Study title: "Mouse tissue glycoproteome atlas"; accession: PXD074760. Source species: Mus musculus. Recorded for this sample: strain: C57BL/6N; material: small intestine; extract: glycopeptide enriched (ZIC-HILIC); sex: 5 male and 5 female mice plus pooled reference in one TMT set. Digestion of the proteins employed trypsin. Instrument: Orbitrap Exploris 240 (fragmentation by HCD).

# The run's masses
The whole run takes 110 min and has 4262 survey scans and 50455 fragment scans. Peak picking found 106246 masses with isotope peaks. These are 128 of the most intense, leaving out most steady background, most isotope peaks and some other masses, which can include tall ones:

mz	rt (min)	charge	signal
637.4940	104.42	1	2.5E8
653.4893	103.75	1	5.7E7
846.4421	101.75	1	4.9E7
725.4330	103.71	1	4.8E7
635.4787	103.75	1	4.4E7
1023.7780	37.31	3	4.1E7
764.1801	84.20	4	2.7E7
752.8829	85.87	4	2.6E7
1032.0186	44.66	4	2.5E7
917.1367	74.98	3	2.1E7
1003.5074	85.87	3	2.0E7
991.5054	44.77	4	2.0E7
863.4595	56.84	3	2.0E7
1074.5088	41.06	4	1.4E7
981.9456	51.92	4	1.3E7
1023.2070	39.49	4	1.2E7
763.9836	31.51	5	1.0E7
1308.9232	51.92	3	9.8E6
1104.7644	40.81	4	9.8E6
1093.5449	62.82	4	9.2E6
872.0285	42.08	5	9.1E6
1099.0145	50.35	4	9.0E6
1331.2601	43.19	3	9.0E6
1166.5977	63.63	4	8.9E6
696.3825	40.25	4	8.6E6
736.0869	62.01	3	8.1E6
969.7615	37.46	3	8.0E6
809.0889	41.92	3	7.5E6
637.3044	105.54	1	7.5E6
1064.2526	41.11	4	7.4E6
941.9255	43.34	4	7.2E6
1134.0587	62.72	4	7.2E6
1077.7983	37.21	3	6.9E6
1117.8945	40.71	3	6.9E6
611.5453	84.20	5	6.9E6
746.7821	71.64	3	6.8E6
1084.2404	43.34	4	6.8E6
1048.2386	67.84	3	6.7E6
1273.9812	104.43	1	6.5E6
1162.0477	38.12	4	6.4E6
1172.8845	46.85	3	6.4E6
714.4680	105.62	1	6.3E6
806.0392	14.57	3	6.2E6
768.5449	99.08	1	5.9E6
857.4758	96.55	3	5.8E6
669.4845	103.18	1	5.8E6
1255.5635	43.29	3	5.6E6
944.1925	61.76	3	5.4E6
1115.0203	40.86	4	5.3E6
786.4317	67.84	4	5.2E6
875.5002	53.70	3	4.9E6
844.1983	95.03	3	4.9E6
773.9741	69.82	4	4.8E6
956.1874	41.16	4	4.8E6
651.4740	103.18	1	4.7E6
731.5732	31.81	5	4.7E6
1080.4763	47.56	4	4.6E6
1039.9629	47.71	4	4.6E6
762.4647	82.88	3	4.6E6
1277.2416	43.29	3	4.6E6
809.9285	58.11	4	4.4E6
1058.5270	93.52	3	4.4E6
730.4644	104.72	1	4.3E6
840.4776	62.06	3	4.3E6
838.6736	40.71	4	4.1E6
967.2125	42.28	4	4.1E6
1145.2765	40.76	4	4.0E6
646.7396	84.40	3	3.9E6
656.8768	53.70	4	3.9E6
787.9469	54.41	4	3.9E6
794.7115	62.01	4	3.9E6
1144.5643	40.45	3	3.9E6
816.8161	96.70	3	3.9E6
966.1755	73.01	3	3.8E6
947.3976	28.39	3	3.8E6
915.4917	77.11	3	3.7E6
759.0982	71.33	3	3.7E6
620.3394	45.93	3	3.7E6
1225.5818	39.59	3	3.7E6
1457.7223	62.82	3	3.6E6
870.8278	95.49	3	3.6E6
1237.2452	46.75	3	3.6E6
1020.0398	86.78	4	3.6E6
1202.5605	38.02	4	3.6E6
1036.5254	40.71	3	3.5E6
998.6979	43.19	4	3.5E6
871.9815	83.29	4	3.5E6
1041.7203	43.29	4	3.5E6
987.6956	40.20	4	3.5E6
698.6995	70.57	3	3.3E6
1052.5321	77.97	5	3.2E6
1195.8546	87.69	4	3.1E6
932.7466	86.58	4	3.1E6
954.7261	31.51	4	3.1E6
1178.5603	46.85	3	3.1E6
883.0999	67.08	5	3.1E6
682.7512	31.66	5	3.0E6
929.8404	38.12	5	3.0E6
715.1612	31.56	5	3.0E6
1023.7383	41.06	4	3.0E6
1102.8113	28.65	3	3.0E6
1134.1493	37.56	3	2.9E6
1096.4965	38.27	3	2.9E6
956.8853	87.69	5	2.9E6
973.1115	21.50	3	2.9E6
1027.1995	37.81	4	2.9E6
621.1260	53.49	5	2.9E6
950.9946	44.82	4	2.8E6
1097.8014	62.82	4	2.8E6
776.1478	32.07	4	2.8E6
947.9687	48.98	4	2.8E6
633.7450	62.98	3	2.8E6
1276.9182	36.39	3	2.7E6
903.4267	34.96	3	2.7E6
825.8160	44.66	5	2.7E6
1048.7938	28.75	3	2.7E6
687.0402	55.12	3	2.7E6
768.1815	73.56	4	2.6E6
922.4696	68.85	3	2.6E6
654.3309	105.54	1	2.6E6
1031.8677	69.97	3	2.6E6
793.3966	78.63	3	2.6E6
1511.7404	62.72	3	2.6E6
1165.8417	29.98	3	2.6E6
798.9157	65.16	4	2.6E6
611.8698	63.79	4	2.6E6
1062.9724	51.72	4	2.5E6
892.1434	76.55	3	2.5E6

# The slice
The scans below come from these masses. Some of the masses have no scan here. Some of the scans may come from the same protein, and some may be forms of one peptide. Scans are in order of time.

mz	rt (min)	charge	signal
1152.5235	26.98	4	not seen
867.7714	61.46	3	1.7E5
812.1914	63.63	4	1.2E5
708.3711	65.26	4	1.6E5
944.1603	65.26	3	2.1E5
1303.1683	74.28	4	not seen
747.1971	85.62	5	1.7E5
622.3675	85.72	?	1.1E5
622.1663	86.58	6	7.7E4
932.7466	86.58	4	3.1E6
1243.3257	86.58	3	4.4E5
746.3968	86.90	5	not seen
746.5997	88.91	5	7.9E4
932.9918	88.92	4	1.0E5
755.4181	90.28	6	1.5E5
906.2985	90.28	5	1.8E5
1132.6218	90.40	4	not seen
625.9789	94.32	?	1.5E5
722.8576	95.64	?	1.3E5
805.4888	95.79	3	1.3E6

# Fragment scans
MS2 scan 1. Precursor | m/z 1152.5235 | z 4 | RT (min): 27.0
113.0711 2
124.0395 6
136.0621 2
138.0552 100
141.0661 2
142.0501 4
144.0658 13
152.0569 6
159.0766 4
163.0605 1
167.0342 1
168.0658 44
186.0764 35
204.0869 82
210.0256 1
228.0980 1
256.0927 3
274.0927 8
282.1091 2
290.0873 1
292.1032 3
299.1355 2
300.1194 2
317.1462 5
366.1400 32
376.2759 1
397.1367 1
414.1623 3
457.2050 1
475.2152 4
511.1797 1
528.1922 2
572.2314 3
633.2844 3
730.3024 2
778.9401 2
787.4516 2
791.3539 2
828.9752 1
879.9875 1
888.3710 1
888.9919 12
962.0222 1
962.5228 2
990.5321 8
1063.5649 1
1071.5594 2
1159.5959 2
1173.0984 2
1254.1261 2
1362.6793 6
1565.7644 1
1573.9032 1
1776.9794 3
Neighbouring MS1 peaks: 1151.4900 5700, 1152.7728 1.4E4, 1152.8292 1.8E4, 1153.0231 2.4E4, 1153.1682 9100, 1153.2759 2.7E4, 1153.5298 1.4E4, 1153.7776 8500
Interpretation: none found

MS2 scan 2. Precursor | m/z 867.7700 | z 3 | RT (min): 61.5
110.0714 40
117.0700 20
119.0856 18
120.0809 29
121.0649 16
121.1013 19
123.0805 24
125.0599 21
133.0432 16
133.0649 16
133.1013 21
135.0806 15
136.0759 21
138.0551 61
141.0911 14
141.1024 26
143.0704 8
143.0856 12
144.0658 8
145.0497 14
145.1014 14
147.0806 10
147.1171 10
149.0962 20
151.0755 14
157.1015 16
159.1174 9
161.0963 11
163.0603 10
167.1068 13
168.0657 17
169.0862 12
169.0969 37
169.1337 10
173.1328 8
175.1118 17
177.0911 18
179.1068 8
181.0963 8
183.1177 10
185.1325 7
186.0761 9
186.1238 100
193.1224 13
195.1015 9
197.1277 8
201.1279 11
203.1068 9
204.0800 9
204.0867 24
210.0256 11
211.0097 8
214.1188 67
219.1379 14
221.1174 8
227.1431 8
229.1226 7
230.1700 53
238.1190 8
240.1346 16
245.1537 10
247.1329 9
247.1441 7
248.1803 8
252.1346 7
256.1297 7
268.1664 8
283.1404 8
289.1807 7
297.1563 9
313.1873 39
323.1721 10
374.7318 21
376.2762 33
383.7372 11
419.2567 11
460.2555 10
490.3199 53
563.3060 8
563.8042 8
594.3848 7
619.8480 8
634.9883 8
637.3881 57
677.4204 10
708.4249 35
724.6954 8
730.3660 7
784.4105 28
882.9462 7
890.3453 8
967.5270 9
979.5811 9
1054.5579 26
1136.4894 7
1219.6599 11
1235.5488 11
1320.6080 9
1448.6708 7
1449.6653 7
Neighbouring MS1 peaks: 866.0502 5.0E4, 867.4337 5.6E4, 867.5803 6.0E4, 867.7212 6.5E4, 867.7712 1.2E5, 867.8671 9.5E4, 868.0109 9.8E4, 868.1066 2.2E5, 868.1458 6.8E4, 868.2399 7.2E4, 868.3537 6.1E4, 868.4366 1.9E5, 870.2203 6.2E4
Interpretation: NVVFVDMGHSAYQVSVC(cam)AFNK(tmt)
Confidence: firm
Competing matches: none
Source protein: Heat shock 70 kDa protein 4 (Hspa4, Q61316)
Marked peaks: 110.0714: H immonium; 120.0809: F immonium; 133.0432: C(cam) immonium; 136.0759: Y immonium; 186.1238: a2; 214.1188: b2; 230.1700: tag ion; 313.1873: b3; 376.2762: y1; 460.2555: b4; 490.3199: y2; 637.3881: y3; 708.4249: y4; 967.5270: y6; 1054.5579: y7; 1320.6080: b12; 1448.6708: b13; 1449.6653: b13 isotope

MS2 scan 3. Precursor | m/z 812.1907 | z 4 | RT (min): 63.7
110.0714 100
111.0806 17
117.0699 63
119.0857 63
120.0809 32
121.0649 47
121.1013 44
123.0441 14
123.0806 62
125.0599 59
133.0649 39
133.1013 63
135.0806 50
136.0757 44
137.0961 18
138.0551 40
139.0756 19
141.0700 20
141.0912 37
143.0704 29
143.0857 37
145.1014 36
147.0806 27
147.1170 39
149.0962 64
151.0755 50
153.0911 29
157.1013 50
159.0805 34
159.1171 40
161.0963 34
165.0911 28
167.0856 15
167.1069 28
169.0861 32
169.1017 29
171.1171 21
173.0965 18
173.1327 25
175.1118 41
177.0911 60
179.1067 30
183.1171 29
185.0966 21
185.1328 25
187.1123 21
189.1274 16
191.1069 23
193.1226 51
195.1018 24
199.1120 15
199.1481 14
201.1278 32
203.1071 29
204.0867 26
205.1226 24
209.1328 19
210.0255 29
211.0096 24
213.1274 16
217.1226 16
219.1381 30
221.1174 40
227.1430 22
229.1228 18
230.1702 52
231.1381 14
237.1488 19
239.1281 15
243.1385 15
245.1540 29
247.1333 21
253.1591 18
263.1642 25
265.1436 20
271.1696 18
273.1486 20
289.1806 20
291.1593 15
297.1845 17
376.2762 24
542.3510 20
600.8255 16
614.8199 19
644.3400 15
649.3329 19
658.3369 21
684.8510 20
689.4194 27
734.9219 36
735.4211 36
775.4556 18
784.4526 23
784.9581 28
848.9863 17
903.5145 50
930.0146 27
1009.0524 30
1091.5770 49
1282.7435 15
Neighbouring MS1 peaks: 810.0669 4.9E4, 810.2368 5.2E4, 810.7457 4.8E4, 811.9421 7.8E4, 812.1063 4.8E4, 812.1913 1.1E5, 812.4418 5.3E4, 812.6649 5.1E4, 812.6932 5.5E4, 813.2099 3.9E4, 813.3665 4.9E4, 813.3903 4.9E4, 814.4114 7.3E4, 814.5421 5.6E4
Interpretation: (tmt)-NVVFVDMGHSAYQVSVC(cam)AFNK(tmt)GK(tmt) at M+1
Confidence: firm
Competing matches: none
Source protein: Heat shock 70 kDa protein 4 (Hspa4, Q61316)
Marked peaks: 110.0714: H immonium; 120.0809: F immonium; 136.0757: Y immonium; 230.1702: tag ion; 376.2762: y1; 542.3510: b3; 614.8199: b9(2+); 649.3329: b10-H2O(2+); 658.3369: b10(2+); 684.8510: b11-H2O(2+); 689.4194: b4; 734.9219: y9(2+); 735.4211: y9(2+) isotope; 775.4556: y10-H2O(2+); 784.4526: y10(2+); 784.9581: y10(2+) isotope; 903.5145: b6; 930.0146: y12(2+); 1009.0524: y14(2+); 1091.5770: b8; 1282.7435: y7

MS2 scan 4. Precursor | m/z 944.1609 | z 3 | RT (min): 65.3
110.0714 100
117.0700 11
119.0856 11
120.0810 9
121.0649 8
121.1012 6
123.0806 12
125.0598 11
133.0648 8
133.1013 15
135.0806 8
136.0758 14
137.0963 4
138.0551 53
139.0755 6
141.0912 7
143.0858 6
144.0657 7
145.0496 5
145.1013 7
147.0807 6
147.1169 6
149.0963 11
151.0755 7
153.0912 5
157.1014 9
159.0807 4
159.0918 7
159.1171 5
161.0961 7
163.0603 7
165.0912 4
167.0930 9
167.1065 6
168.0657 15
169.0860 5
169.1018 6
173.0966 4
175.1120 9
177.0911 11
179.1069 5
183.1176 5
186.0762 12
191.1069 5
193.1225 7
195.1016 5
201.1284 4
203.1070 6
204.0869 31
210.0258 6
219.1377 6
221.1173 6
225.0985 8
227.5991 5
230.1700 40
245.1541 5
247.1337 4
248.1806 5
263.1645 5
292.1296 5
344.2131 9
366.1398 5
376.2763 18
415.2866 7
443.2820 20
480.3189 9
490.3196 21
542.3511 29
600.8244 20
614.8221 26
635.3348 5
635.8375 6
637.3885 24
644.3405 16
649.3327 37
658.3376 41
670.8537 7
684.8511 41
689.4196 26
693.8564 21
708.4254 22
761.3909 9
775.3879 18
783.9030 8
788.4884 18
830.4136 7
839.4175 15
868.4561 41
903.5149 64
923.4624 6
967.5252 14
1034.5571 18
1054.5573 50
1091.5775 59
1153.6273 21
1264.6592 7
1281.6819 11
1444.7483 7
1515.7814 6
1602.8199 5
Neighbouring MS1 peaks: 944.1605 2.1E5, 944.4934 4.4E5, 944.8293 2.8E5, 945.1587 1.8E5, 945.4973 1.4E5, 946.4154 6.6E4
Relative to scan 2, this peptide measures about 229.17 Da heavier. The peaks in common include scan 2's y1, y2, y3, y4, y6 and y7. Moved by the same mass: scan 2's b2 to 443.2820, b3 to 542.3511, b4 to 689.4196.
Interpretation: (tmt)-NVVFVDMGHSAYQVSVC(cam)AFNK(tmt)
Confidence: firm
Competing matches: none
Source protein: Heat shock 70 kDa protein 4 (Hspa4, Q61316)
Marked peaks: 110.0714: H immonium; 120.0810: F immonium; 136.0758: Y immonium; 225.0985: int HS; 230.1700: tag ion; 292.1296: int YQ; 344.2131: b1; 376.2763: y1; 415.2866: a2; 443.2820: b2; 490.3196: y2; 542.3511: b3; 614.8221: b9(2+); 637.3885: y3; 649.3327: b10-H2O(2+); 658.3376: b10(2+); 684.8511: b11-H2O(2+); 689.4196: b4; 693.8564: b11(2+); 708.4254: y4; 775.3879: b12(2+); 788.4884: b5; 830.4136: b13-H2O(2+); 839.4175: b13(2+); 868.4561: y5; 903.5149: b6; 923.4624: b15-H2O(2+); 967.5252: y6; 1034.5571: b7; 1054.5573: y7; 1091.5775: b8; 1153.6273: y8; 1264.6592: y9-NH3; 1281.6819: y9; 1444.7483: y10; 1515.7814: y11; 1602.8199: y12

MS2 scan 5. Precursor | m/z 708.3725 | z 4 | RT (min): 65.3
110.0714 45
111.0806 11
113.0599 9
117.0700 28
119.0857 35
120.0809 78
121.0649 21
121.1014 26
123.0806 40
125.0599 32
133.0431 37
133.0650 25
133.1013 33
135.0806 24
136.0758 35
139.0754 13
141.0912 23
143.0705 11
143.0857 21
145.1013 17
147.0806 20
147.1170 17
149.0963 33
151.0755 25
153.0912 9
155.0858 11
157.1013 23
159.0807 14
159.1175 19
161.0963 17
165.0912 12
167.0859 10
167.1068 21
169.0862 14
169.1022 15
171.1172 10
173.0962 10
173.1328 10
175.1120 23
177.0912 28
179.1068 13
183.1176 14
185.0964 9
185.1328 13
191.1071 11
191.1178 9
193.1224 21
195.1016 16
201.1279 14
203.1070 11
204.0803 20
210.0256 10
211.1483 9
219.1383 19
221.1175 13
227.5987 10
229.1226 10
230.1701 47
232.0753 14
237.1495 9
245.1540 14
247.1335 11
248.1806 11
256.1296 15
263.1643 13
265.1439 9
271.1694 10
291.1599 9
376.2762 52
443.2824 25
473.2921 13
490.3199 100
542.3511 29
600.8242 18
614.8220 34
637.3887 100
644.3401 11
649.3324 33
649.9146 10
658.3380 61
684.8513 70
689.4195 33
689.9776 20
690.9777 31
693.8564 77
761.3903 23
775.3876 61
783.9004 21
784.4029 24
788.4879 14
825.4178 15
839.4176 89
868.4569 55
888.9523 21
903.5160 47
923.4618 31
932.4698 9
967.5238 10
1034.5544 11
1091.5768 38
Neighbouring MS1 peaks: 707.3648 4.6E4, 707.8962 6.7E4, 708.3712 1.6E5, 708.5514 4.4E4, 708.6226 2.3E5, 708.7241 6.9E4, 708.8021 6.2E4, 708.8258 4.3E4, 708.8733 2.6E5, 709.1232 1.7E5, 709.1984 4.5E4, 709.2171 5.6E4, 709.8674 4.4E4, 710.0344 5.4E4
The same neutral mass as scan 4, at another charge and at about the same time. Recurring here: that scan's b11(2+), b12(2+), b13(2+), y1, y2, y3, y5 and y6.
Interpretation: (tmt)-NVVFVDMGHSAYQVSVC(cam)AFNK(tmt)
Confidence: firm
Competing matches: none
Source protein: Heat shock 70 kDa protein 4 (Hspa4, Q61316)
Marked peaks: 110.0714: H immonium; 120.0809: F immonium; 133.0431: C(cam) immonium; 136.0758: Y immonium; 204.0803: int C(cam)A-CO; 230.1701: tag ion; 232.0753: int C(cam)A; 237.1495: y2-NH3(2+); 376.2762: y1; 443.2824: b2; 473.2921: y2-NH3; 490.3199: y2; 542.3511: b3; 614.8220: b9(2+); 637.3887: y3; 649.3324: b10-H2O(2+); 658.3380: b10(2+); 684.8513: b11-H2O(2+); 689.4195: b4; 693.8564: b11(2+); 775.3876: b12(2+); 788.4879: b5; 839.4176: b13(2+); 868.4569: y5; 888.9523: b14(2+); 903.5160: b6; 923.4618: b15-H2O(2+); 932.4698: b15(2+); 967.5238: y6; 1034.5544: b7; 1091.5768: b8

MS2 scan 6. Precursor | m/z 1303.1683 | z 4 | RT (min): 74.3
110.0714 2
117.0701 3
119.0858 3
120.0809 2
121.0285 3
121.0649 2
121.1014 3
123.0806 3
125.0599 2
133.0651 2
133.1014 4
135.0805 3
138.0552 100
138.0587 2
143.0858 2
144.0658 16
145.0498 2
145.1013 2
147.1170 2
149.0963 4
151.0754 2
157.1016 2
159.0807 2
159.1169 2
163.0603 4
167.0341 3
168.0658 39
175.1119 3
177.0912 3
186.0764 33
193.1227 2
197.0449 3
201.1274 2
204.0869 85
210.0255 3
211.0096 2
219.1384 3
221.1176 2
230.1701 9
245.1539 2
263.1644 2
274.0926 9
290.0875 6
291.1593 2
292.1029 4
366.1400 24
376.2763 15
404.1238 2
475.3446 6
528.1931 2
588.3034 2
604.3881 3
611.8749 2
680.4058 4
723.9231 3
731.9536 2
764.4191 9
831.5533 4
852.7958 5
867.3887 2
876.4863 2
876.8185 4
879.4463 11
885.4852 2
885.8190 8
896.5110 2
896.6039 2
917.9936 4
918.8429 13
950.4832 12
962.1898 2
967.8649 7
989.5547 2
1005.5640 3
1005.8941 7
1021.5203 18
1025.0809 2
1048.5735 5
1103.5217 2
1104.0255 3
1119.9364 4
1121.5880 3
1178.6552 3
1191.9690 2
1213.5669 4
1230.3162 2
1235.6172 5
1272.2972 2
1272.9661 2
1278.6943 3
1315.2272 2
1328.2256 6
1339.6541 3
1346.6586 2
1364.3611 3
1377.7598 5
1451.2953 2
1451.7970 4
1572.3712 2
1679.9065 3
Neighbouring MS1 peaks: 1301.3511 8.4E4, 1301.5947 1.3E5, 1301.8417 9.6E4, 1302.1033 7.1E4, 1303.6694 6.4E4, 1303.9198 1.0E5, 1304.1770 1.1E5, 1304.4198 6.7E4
Interpretation: (tmt)-MIK(tmt)PFFHSLC(cam)DK(tmt)YSNVVFLEVDVDDC(cam)QDVAADC(cam)EVK(tmt)
Confidence: firm
Competing matches: none
Source protein: Thioredoxin (Txn, P10639)
Marked peaks: 110.0714: H immonium; 120.0809: F immonium; 230.1701: tag ion; 376.2763: y1; 404.1238: int DC(cam)Q; 475.3446: y2; 604.3881: y3; 611.8749: b6(2+); 680.4058: b7(2+); 723.9231: b8(2+); 764.4191: y4; 831.5533: b3; 852.7958: b15(3+); 879.4463: y5; 885.8190: b16(3+); 917.9936: b11(2+); 918.8429: b17(3+); 950.4832: y6; 967.8649: b18(3+); 1005.5640: b19(3+); 1005.8941: b19(3+) isotope; 1021.5203: y7; 1048.5735: b20(3+); 1119.9364: b22(3+); 1235.6172: y9; 1278.6943: b15(2+); 1328.2256: b16(2+); 1346.6586: y10-NH3; 1377.7598: b17(2+); 1451.2953: b18(2+); 1451.7970: b18(2+) isotope; 1572.3712: b20(2+)

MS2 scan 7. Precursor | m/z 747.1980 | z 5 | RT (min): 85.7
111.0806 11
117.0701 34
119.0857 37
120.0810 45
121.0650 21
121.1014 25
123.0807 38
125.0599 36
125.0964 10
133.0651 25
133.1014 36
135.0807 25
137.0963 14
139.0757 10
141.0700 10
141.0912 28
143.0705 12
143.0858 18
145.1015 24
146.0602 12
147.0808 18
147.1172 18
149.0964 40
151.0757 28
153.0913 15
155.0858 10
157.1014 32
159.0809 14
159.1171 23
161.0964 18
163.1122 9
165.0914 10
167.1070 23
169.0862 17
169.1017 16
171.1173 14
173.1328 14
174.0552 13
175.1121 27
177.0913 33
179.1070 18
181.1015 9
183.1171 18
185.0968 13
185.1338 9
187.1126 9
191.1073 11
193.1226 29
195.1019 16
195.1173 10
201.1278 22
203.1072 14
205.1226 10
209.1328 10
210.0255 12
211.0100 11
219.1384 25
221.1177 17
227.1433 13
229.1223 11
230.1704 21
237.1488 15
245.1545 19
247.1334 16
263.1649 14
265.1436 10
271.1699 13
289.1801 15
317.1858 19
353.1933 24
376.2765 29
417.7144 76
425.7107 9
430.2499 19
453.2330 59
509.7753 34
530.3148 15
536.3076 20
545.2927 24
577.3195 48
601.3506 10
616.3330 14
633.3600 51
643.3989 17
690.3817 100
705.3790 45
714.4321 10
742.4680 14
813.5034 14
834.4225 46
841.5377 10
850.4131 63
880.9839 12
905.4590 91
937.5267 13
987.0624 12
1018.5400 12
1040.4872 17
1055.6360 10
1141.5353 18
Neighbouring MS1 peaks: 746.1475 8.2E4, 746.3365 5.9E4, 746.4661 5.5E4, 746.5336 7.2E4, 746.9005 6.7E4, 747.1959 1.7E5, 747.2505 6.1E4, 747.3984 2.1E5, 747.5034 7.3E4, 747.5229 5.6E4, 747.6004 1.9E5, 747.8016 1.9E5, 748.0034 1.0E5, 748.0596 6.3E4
Interpretation: (tmt)-EAFQEALAAAGDK(tmt)LVVVDFSATW(kyn)C(cam)GPC(cam)K(tmt)
Confidence: good
Competing matches: none
Source protein: Thioredoxin (Txn, P10639)
Marked peaks: 120.0810: F immonium; 230.1704: tag ion; 317.1858: y3(2+); 376.2765: y1; 425.7107: y5(2+); 430.2499: b2; 530.3148: int GDK(tmt); 536.3076: y2; 577.3195: b3; 601.3506: int AGDK(tmt); 616.3330: y3-NH3; 633.3600: y3; 643.3989: int GDK(tmt)L; 690.3817: y4; 705.3790: b4; 834.4225: b5; 850.4131: y5; 880.9839: b13(2+); 905.4590: b6; 937.5267: b14(2+); 987.0624: b15(2+); 1018.5400: b7; 1040.4872: y6; 1141.5353: y7

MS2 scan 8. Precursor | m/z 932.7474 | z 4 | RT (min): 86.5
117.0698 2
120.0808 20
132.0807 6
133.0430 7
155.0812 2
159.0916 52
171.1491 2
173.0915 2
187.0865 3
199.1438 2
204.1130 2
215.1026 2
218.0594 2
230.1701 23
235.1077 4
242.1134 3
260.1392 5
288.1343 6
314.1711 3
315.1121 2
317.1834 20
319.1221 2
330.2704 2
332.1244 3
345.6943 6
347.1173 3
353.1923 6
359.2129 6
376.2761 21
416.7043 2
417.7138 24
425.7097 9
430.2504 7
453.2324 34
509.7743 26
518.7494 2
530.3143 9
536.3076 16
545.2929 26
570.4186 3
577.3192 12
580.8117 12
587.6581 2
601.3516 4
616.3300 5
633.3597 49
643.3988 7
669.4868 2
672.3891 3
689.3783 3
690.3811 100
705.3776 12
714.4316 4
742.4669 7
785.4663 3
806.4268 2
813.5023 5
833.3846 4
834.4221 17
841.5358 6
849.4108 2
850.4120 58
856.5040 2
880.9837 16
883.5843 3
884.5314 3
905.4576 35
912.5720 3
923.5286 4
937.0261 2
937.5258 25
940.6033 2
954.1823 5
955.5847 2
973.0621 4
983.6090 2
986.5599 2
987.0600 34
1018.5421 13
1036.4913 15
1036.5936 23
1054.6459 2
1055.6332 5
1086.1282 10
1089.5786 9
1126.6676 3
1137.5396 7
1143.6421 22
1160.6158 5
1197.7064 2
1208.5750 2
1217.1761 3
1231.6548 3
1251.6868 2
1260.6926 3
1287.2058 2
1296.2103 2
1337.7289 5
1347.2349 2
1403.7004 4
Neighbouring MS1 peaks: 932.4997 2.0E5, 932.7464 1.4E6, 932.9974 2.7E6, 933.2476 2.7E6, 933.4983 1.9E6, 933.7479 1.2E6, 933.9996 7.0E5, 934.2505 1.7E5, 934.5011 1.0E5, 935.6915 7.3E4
Compared with scan 7, this peptide measures about 3.99 Da lighter. Shared peaks include that scan's b15(2+), y1, y2, y3, y3(2+), y4, y5 and y5(2+). Shifted by that mass: that scan's y6 to 1036.4913, y7 to 1137.5396.
Interpretation: (tmt)-EAFQEALAAAGDK(tmt)LVVVDFSATWC(cam)GPC(cam)K(tmt)
Confidence: firm
Competing matches: none
Source protein: Thioredoxin (Txn, P10639)
Marked peaks: 120.0808: F immonium; 133.0430: C(cam) immonium; 155.0812: int GP; 159.0916: W immonium; 171.1491: int VV-CO; 173.0915: int AT; 199.1438: int VV; 215.1026: int VD; 218.0594: int C(cam)G; 230.1701: tag ion; 235.1077: int FS; 260.1392: int TW-CO; 288.1343: int TW; 314.1711: int EAL; 315.1121: int C(cam)GP; 317.1834: y3(2+); 319.1221: int WC(cam)-CO; 345.6943: y4(2+); 347.1173: int WC(cam); 359.2129: b1; 376.2761: y1; 425.7097: y5(2+); 430.2504: b2; 518.7494: y6(2+); 530.3143: int GDK(tmt); 536.3076: y2; 570.4186: int K(tmt)LV; 577.3192: b3; 601.3516: int AGDK(tmt); 616.3300: y3-NH3; 633.3597: y3; 643.3988: int GDK(tmt)L; 669.4868: int K(tmt)LVV; 690.3811: y4; 705.3776: b4; 806.4268: a5; 833.3846: y5-NH3; 834.4221: b5; 850.4120: y5; 880.9837: b13(2+); 905.4576: b6; 937.5258: b14(2+); 987.0600: b15(2+); 1018.5421: b7; 1036.4913: y6; 1036.5936: b16(2+); 1086.1282: b17(2+); 1089.5786: b8; 1137.5396: y7; 1143.6421: b18(2+); 1160.6158: b9; 1208.5750: y8; 1217.1761: b19(2+); 1231.6548: b10; 1251.6868: b20-H2O(2+); 1260.6926: b20(2+); 1287.2058: b21-H2O(2+); 1296.2103: b21(2+); 1337.7289: b22-H2O(2+); 1403.7004: b12

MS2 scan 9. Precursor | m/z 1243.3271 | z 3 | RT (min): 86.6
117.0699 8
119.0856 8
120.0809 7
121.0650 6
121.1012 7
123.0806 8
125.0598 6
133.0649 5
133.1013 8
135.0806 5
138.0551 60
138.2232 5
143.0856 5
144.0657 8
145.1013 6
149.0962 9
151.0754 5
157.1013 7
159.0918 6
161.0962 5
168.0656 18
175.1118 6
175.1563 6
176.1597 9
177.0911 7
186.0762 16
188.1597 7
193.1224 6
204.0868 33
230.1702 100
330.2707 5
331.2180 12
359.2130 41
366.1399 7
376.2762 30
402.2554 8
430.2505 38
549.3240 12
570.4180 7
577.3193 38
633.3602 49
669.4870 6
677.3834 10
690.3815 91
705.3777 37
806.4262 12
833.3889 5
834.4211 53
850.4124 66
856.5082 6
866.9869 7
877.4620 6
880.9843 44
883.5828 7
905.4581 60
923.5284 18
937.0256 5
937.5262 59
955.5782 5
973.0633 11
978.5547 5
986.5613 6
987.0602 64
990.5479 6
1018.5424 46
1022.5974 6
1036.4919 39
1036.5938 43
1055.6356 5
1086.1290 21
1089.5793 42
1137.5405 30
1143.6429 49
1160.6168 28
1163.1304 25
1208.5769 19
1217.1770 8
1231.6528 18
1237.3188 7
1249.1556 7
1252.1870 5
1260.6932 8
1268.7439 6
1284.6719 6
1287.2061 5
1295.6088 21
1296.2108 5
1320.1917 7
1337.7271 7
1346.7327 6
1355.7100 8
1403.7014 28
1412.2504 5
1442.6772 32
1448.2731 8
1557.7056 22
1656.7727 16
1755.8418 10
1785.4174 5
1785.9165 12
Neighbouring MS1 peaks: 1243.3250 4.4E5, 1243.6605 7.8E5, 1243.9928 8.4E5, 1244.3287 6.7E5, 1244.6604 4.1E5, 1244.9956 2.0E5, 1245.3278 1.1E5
The same neutral mass as scan 8, in a different charge state and at about the same time. Shared peaks include scan 8's b21(2+), y1, y3, y4, y5, y6, y7 and y8.
Interpretation: (tmt)-EAFQEALAAAGDK(tmt)LVVVDFSATWC(cam)GPC(cam)K(tmt)
Confidence: firm
Competing matches: none
Source protein: Thioredoxin (Txn, P10639)
Marked peaks: 120.0809: F immonium; 159.0918: W immonium; 230.1702: tag ion; 331.2180: a1; 359.2130: b1; 376.2762: y1; 402.2554: a2; 430.2505: b2; 549.3240: a3; 570.4180: int K(tmt)LV; 577.3193: b3; 633.3602: y3; 669.4870: int K(tmt)LVV; 677.3834: a4; 690.3815: y4; 705.3777: b4; 806.4262: a5; 833.3889: y5-NH3; 834.4211: b5; 850.4124: y5; 877.4620: a6; 880.9843: b13(2+); 905.4581: b6; 937.5262: b14(2+); 978.5547: b15-NH3(2+); 987.0602: b15(2+); 990.5479: a7; 1018.5424: b7; 1036.4919: y6; 1036.5938: b16(2+); 1086.1290: b17(2+); 1089.5793: b8; 1137.5405: y7; 1143.6429: b18(2+); 1160.6168: b9; 1163.1304: y16(2+); 1208.5769: y8; 1217.1770: b19(2+); 1231.6528: b10; 1237.3188: prec-H2O(3+); 1249.1556: y18(2+); 1252.1870: b20-NH3(2+); 1260.6932: b20(2+); 1284.6719: y19(2+); 1287.2061: b21-H2O(2+); 1295.6088: y9; 1296.2108: b21(2+); 1320.1917: y20(2+); 1337.7271: b22-H2O(2+); 1346.7327: b22(2+); 1355.7100: y21(2+); 1403.7014: b12; 1412.2504: y22(2+); 1442.6772: y10; 1557.7056: y11; 1656.7727: y12; 1755.8418: y13

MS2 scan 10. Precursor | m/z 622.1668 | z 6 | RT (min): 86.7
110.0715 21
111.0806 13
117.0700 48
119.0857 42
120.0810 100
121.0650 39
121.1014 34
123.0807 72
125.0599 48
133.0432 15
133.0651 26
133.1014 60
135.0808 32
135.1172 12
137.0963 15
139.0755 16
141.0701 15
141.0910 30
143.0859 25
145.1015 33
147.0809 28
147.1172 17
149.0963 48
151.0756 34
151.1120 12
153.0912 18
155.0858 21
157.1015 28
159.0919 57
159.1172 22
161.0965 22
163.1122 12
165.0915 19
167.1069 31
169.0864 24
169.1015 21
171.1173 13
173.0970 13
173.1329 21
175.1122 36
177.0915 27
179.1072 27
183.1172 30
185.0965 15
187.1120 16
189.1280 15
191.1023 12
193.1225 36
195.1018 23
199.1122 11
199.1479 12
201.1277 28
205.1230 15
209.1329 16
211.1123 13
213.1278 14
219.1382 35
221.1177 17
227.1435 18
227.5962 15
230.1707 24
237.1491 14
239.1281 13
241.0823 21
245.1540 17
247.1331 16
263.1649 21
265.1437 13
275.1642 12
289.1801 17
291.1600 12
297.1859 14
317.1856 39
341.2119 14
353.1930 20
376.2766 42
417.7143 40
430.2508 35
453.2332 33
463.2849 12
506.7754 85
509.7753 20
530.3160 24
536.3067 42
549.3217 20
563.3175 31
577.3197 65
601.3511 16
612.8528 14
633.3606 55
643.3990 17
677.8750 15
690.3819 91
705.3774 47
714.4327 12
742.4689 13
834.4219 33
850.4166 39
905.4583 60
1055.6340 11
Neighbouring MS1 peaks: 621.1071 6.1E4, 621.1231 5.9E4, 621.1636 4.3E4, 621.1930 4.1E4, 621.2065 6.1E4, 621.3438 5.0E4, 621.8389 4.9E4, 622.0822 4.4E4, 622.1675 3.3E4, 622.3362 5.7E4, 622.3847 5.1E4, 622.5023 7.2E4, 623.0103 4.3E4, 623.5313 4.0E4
The same neutral mass as scan 9, in a different charge state and at about the same time. The peaks in common include that scan's b3, b4, b5, b6, y1, y3, y4 and y5.
Interpretation: (tmt)-EAFQEALAAAGDK(tmt)LVVVDFSATWC(cam)GPC(cam)K(tmt)
Confidence: good
Competing matches: none
Source protein: Thioredoxin (Txn, P10639)
Marked peaks: 120.0810: F immonium; 133.0432: C(cam) immonium; 159.0919: W immonium; 230.1707: tag ion; 317.1856: y3(2+); 376.2766: y1; 430.2508: b2; 530.3160: int GDK(tmt); 536.3067: y2; 549.3217: a3; 577.3197: b3; 601.3511: int AGDK(tmt); 633.3606: y3; 643.3990: int GDK(tmt)L; 690.3819: y4; 705.3774: b4; 834.4219: b5; 850.4166: y5; 905.4583: b6

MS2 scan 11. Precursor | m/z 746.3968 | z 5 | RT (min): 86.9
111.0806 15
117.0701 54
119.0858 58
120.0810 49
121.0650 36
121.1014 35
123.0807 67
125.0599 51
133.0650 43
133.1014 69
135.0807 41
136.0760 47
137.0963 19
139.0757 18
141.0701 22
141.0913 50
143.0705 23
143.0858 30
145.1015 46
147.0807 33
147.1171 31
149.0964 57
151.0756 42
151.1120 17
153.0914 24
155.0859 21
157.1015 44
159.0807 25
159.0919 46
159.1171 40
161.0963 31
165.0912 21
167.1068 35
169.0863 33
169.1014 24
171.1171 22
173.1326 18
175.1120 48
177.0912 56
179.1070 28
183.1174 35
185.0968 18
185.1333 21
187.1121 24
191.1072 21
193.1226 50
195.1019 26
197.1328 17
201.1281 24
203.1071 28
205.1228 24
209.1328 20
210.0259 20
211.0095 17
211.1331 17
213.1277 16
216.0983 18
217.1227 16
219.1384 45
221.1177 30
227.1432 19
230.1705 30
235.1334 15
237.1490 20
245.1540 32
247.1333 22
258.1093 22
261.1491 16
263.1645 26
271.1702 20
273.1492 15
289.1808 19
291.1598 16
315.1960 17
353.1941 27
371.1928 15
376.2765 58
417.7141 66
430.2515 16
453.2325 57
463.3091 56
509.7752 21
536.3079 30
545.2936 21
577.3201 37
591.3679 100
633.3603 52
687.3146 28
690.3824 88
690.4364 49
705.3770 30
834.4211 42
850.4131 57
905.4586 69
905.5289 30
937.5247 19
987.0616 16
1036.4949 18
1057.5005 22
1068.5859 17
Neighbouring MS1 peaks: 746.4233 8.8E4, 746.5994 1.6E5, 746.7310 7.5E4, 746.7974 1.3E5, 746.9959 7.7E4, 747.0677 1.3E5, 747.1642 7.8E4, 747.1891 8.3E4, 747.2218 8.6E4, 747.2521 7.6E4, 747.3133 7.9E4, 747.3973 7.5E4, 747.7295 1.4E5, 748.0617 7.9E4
The same neutral mass as scan 10, at another charge and at about the same time. The peaks in common include that scan's b4, b5, b6, y1, y2, y3, y4 and y5.
Interpretation: (tmt)-EAFQEALAAAGDK(tmt)LVVVDFSATWC(cam)GPC(cam)K(tmt)
Confidence: good
Competing matches: none
Source protein: Thioredoxin (Txn, P10639)
Marked peaks: 120.0810: F immonium; 159.0919: W immonium; 230.1705: tag ion; 376.2765: y1; 430.2515: b2; 536.3079: y2; 577.3201: b3; 633.3603: y3; 690.3824: y4; 705.3770: b4; 834.4211: b5; 850.4131: y5; 905.4586: b6; 937.5247: b14(2+); 987.0616: b15(2+); 1036.4949: y6

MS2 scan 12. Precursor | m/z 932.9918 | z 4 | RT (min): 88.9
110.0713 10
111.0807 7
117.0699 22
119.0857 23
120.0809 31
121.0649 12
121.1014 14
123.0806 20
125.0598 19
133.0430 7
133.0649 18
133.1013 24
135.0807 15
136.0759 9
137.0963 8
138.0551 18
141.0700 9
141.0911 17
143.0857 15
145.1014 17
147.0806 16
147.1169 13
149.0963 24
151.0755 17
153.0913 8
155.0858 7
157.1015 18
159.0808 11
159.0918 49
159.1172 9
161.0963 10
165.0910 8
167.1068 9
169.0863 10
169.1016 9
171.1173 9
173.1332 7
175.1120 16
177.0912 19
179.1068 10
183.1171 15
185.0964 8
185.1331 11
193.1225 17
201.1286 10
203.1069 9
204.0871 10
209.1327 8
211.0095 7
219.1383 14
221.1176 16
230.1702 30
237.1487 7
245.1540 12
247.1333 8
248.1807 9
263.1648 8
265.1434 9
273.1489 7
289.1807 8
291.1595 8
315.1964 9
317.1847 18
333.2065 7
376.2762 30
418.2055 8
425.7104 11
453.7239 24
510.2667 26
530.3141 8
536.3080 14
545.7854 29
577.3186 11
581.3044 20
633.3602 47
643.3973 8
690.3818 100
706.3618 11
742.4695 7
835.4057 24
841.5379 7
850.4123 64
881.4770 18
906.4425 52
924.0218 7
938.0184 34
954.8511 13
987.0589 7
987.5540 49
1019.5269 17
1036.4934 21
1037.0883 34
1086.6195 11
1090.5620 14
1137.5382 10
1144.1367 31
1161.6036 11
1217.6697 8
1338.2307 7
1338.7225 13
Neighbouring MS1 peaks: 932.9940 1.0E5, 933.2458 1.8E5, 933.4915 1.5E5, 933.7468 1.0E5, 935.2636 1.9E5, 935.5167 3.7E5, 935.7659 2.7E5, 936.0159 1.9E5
Relative to scan 8, the neutral mass is about 0.98 Da heavier. Recurring here: that scan's y2, y3, y3(2+), y4, y5, y5(2+), y6 and y7. Moved by the same mass: that scan's b4 to 706.3618, b5 to 835.4057, b6 to 906.4425, b7 to 1019.5269, b8 to 1090.5620.
Interpretation: (tmt)-EAFQ(deam)EALAAAGDK(tmt)LVVVDFSATWC(cam)GPC(cam)K(tmt)
Confidence: firm
Competing matches: none
Source protein: Thioredoxin (Txn, P10639)
Marked peaks: 120.0809: F immonium; 133.0430: C(cam) immonium; 159.0918: W immonium; 230.1702: tag ion; 317.1847: y3(2+); 376.2762: y1; 425.7104: y5(2+); 530.3141: int GDK(tmt); 536.3080: y2; 577.3186: b3; 633.3602: y3; 643.3973: int GDK(tmt)L; 690.3818: y4; 706.3618: b4; 835.4057: b5; 850.4123: y5; 881.4770: b13(2+); 906.4425: b6; 938.0184: b14(2+); 987.5540: b15(2+); 1019.5269: b7; 1036.4934: y6; 1037.0883: b16(2+); 1086.6195: b17(2+); 1090.5620: b8; 1137.5382: y7; 1144.1367: b18(2+); 1161.6036: b9; 1217.6697: b19(2+); 1338.2307: b22-H2O(2+); 1338.7225: b22-NH3(2+)

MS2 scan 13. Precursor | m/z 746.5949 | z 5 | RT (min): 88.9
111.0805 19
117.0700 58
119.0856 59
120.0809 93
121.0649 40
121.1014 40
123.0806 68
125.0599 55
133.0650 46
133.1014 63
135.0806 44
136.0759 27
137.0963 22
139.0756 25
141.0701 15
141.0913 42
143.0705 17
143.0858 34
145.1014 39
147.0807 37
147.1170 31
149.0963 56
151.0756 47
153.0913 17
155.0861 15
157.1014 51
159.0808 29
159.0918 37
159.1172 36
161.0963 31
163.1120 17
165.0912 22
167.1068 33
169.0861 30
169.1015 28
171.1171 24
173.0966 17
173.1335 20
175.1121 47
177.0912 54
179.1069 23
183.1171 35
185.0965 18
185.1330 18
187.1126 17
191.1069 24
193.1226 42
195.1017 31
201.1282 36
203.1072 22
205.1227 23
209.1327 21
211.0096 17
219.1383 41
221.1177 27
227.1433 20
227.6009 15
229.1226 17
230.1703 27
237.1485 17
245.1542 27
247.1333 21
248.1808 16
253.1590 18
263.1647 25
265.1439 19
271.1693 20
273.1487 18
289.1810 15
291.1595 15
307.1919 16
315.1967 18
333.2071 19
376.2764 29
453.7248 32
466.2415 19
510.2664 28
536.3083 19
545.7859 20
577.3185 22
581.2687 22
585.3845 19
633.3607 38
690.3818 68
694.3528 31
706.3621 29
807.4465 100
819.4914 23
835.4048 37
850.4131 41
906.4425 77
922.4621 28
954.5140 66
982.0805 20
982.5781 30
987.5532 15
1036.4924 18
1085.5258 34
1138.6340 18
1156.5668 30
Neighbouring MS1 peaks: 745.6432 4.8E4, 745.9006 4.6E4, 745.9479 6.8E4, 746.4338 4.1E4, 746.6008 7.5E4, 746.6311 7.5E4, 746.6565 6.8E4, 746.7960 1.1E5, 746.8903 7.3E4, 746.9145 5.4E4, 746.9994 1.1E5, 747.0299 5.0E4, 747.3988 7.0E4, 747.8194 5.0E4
The same neutral mass as scan 12, at another charge and at about the same time. Recurring here: scan 12's b6, b15(2+), y1, y2, y3, y4, y5 and y6.
Interpretation: (tmt)-EAFQ(deam)EALAAAGDK(tmt)LVVVDFSATWC(cam)GPC(cam)K(tmt)
Confidence: good
Competing matches: none
Source protein: Thioredoxin (Txn, P10639)
Marked peaks: 120.0809: F immonium; 159.0918: W immonium; 230.1703: tag ion; 376.2764: y1; 536.3083: y2; 577.3185: b3; 633.3607: y3; 690.3818: y4; 706.3621: b4; 835.4048: b5; 850.4131: y5; 906.4425: b6; 987.5532: b15(2+); 1036.4924: y6

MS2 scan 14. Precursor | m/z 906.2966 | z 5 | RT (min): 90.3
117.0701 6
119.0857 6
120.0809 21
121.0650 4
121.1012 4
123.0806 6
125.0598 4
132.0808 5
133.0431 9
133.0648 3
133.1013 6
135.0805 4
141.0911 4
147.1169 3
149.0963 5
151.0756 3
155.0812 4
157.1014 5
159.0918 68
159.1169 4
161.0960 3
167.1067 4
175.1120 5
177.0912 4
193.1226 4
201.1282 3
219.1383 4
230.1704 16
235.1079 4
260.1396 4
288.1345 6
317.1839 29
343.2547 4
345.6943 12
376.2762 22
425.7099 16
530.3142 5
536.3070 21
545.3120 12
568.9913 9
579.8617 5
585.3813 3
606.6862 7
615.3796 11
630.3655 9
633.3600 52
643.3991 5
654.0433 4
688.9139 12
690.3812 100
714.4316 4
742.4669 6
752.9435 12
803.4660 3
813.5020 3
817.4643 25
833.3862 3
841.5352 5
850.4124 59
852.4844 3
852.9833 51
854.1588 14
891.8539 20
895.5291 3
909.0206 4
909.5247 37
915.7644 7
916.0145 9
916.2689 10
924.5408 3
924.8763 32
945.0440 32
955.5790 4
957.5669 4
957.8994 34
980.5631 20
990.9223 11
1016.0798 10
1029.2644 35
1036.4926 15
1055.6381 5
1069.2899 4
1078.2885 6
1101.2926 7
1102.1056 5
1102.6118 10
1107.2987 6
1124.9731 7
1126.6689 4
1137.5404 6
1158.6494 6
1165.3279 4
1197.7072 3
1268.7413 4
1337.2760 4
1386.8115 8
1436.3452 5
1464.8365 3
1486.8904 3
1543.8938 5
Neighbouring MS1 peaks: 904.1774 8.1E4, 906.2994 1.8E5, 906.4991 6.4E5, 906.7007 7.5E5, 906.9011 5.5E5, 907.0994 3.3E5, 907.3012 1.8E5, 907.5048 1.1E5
Against scan 8, this peptide measures about 799.49 Da heavier. Recurring here: that scan's y3, y3(2+), y4, y4(2+), y5, y5(2+), y6 and y7. Shifted by that mass, divided by the ion's charge: that scan's b14(2+) to 1337.2760 (b19(2+) here), b15(2+) to 1386.8115 (b20(2+) here), b16(2+) to 1436.3452 (b21(2+) here).
Interpretation: (tmt)-LIESK(tmt)EAFQEALAAAGDK(tmt)LVVVDFSATWC(cam)GPC(cam)K(tmt)
Confidence: firm
Competing matches: none
Source protein: Thioredoxin (Txn, P10639)
Marked peaks: 120.0809: F immonium; 133.0431: C(cam) immonium; 155.0812: int GP; 159.0918: W immonium; 230.1704: tag ion; 235.1079: int FS; 260.1396: int TW-CO; 288.1345: int TW; 317.1839: y3(2+); 343.2547: b1; 345.6943: y4(2+); 376.2762: y1; 425.7099: y5(2+); 530.3142: int GDK(tmt); 536.3070: y2; 579.8617: b6(2+); 585.3813: b3; 615.3796: b7(2+); 633.3600: y3; 643.3991: int GDK(tmt)L; 688.9139: b8(2+); 690.3812: y4; 752.9435: b9(2+); 817.4643: b10(2+); 833.3862: y5-NH3; 850.4124: y5; 852.9833: b11(2+); 854.1588: b18(3+); 891.8539: b19(3+); 909.5247: b12(2+); 924.8763: b20(3+); 945.0440: b13(2+); 957.8994: b21(3+); 980.5631: b14(2+); 990.9223: b22(3+); 1016.0798: b15(2+); 1029.2644: b23(3+); 1036.4926: y6; 1078.2885: b24(3+); 1102.1056: b17(2+); 1102.6118: b17(2+) isotope; 1107.2987: b25(3+); 1137.5404: y7; 1337.2760: b19(2+); 1386.8115: b20(2+); 1436.3452: b21(2+)

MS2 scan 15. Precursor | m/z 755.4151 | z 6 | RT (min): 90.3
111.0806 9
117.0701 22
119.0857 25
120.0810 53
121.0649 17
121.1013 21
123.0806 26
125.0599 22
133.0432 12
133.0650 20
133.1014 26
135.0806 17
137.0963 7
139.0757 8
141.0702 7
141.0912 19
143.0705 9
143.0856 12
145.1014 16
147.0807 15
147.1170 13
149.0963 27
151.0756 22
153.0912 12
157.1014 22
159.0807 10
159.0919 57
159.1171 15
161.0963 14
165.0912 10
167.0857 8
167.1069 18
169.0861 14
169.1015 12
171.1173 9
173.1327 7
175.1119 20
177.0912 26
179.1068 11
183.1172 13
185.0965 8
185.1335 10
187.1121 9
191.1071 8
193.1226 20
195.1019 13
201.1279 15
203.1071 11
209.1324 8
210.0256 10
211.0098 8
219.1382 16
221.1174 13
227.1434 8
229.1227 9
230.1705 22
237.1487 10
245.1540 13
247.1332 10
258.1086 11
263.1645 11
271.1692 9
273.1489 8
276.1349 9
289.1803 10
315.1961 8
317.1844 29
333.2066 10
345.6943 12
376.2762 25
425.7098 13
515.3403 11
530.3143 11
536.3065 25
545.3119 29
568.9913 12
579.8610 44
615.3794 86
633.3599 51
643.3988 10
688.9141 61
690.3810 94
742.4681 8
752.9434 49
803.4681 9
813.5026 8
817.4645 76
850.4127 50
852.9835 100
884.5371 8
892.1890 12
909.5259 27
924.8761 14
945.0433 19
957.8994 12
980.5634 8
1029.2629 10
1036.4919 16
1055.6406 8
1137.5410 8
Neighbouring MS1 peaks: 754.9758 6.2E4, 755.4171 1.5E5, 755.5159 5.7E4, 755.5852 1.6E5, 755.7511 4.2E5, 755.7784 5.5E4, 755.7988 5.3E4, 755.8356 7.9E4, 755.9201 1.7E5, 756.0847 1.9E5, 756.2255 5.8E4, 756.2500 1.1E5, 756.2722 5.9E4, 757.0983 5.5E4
Same neutral mass as scan 14, at another charge and at about the same time. The peaks in common include scan 14's y3, y3(2+), y4, y4(2+), y5, y5(2+), y6 and y7.
Interpretation: (tmt)-LIESK(tmt)EAFQEALAAAGDK(tmt)LVVVDFSATWC(cam)GPC(cam)K(tmt)
Confidence: firm
Competing matches: none
Source protein: Thioredoxin (Txn, P10639)
Marked peaks: 120.0810: F immonium; 133.0432: C(cam) immonium; 159.0919: W immonium; 230.1705: tag ion; 258.1086: int QE; 276.1349: int FQ; 317.1844: y3(2+); 345.6943: y4(2+); 376.2762: y1; 425.7098: y5(2+); 515.3403: b5(2+); 530.3143: int GDK(tmt); 536.3065: y2; 579.8610: b6(2+); 615.3794: b7(2+); 633.3599: y3; 643.3988: int GDK(tmt)L; 688.9141: b8(2+); 690.3810: y4; 752.9434: b9(2+); 817.4645: b10(2+); 850.4127: y5; 852.9835: b11(2+); 909.5259: b12(2+); 924.8761: b20(3+); 945.0433: b13(2+); 957.8994: b21(3+); 980.5634: b14(2+); 1029.2629: b23(3+); 1036.4919: y6; 1137.5410: y7

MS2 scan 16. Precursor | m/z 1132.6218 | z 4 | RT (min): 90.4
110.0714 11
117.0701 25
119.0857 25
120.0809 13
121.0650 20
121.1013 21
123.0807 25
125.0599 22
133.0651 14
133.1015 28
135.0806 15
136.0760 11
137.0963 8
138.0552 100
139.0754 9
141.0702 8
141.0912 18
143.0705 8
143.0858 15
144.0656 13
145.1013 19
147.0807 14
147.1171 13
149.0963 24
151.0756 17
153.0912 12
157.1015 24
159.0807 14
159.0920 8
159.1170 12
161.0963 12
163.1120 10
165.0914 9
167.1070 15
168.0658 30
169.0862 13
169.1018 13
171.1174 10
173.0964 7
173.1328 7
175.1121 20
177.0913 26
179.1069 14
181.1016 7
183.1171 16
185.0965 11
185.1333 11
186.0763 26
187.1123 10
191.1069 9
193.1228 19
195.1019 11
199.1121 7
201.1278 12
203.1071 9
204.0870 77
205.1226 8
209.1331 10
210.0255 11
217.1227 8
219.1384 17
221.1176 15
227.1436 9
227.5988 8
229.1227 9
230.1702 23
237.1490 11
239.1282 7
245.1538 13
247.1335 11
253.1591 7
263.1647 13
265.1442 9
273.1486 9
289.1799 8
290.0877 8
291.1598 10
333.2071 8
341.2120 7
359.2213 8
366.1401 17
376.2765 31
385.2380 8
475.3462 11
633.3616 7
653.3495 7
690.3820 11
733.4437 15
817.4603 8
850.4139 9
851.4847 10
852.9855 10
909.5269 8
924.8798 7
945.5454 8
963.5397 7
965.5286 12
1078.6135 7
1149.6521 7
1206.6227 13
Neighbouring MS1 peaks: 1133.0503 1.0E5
Same neutral mass as scan 15, at another charge and at about the same time. Recurring here: scan 15's b10(2+), b11(2+), b12(2+), b20(3+), y1, y3, y4 and y5.
Interpretation: (tmt)-LIESK(tmt)EAFQEALAAAGDK(tmt)LVVVDFSATWC(cam)GPC(cam)K(tmt)
Confidence: good
Competing matches: none
Source protein: Thioredoxin (Txn, P10639)
Marked peaks: 120.0809: F immonium; 159.0920: W immonium; 230.1702: tag ion; 376.2765: y1; 633.3616: y3; 690.3820: y4; 817.4603: b10(2+); 850.4139: y5; 852.9855: b11(2+); 909.5269: b12(2+); 924.8798: b20(3+)

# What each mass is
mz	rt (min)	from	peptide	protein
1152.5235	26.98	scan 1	no label	-
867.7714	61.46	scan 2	NVVFVDMGHSAYQVSVC(cam)AFNK(tmt)	Hspa4
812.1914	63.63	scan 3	(tmt)-NVVFVDMGHSAYQVSVC(cam)AFNK(tmt)GK(tmt) at M+1	Hspa4
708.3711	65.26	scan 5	(tmt)-NVVFVDMGHSAYQVSVC(cam)AFNK(tmt)	Hspa4
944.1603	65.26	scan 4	(tmt)-NVVFVDMGHSAYQVSVC(cam)AFNK(tmt)	Hspa4
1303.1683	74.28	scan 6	(tmt)-MIK(tmt)PFFHSLC(cam)DK(tmt)YSNVVFLEVDVDDC(cam)QDVAADC(cam)EVK(tmt)	Txn
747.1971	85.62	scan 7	(tmt)-EAFQEALAAAGDK(tmt)LVVVDFSATW(kyn)C(cam)GPC(cam)K(tmt)	Txn
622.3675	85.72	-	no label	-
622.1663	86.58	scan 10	(tmt)-EAFQEALAAAGDK(tmt)LVVVDFSATWC(cam)GPC(cam)K(tmt)	Txn
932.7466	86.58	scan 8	(tmt)-EAFQEALAAAGDK(tmt)LVVVDFSATWC(cam)GPC(cam)K(tmt)	Txn
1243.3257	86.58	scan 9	(tmt)-EAFQEALAAAGDK(tmt)LVVVDFSATWC(cam)GPC(cam)K(tmt)	Txn
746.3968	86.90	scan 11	(tmt)-EAFQEALAAAGDK(tmt)LVVVDFSATWC(cam)GPC(cam)K(tmt)	Txn
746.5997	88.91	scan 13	(tmt)-EAFQ(deam)EALAAAGDK(tmt)LVVVDFSATWC(cam)GPC(cam)K(tmt)	Txn
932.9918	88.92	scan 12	(tmt)-EAFQ(deam)EALAAAGDK(tmt)LVVVDFSATWC(cam)GPC(cam)K(tmt)	Txn
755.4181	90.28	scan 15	(tmt)-LIESK(tmt)EAFQEALAAAGDK(tmt)LVVVDFSATWC(cam)GPC(cam)K(tmt)	Txn
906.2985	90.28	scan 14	(tmt)-LIESK(tmt)EAFQEALAAAGDK(tmt)LVVVDFSATWC(cam)GPC(cam)K(tmt)	Txn
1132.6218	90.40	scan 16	(tmt)-LIESK(tmt)EAFQEALAAAGDK(tmt)LVVVDFSATWC(cam)GPC(cam)K(tmt)	Txn
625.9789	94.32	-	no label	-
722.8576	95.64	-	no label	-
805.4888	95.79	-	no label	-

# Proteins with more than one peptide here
- Scans 2, 3, 4 and 5: 2 peptides of Heat shock 70 kDa protein 4 (Hspa4, Q61316). These scans cover residues 197-219 of its 841 residues.
- Scans 6, 7, 8, 9, 10, 11, 12, 13, 14, 15 and 16: 3 peptides of Thioredoxin (Txn, P10639). These scans cover residues 4-72 of its 105 residues.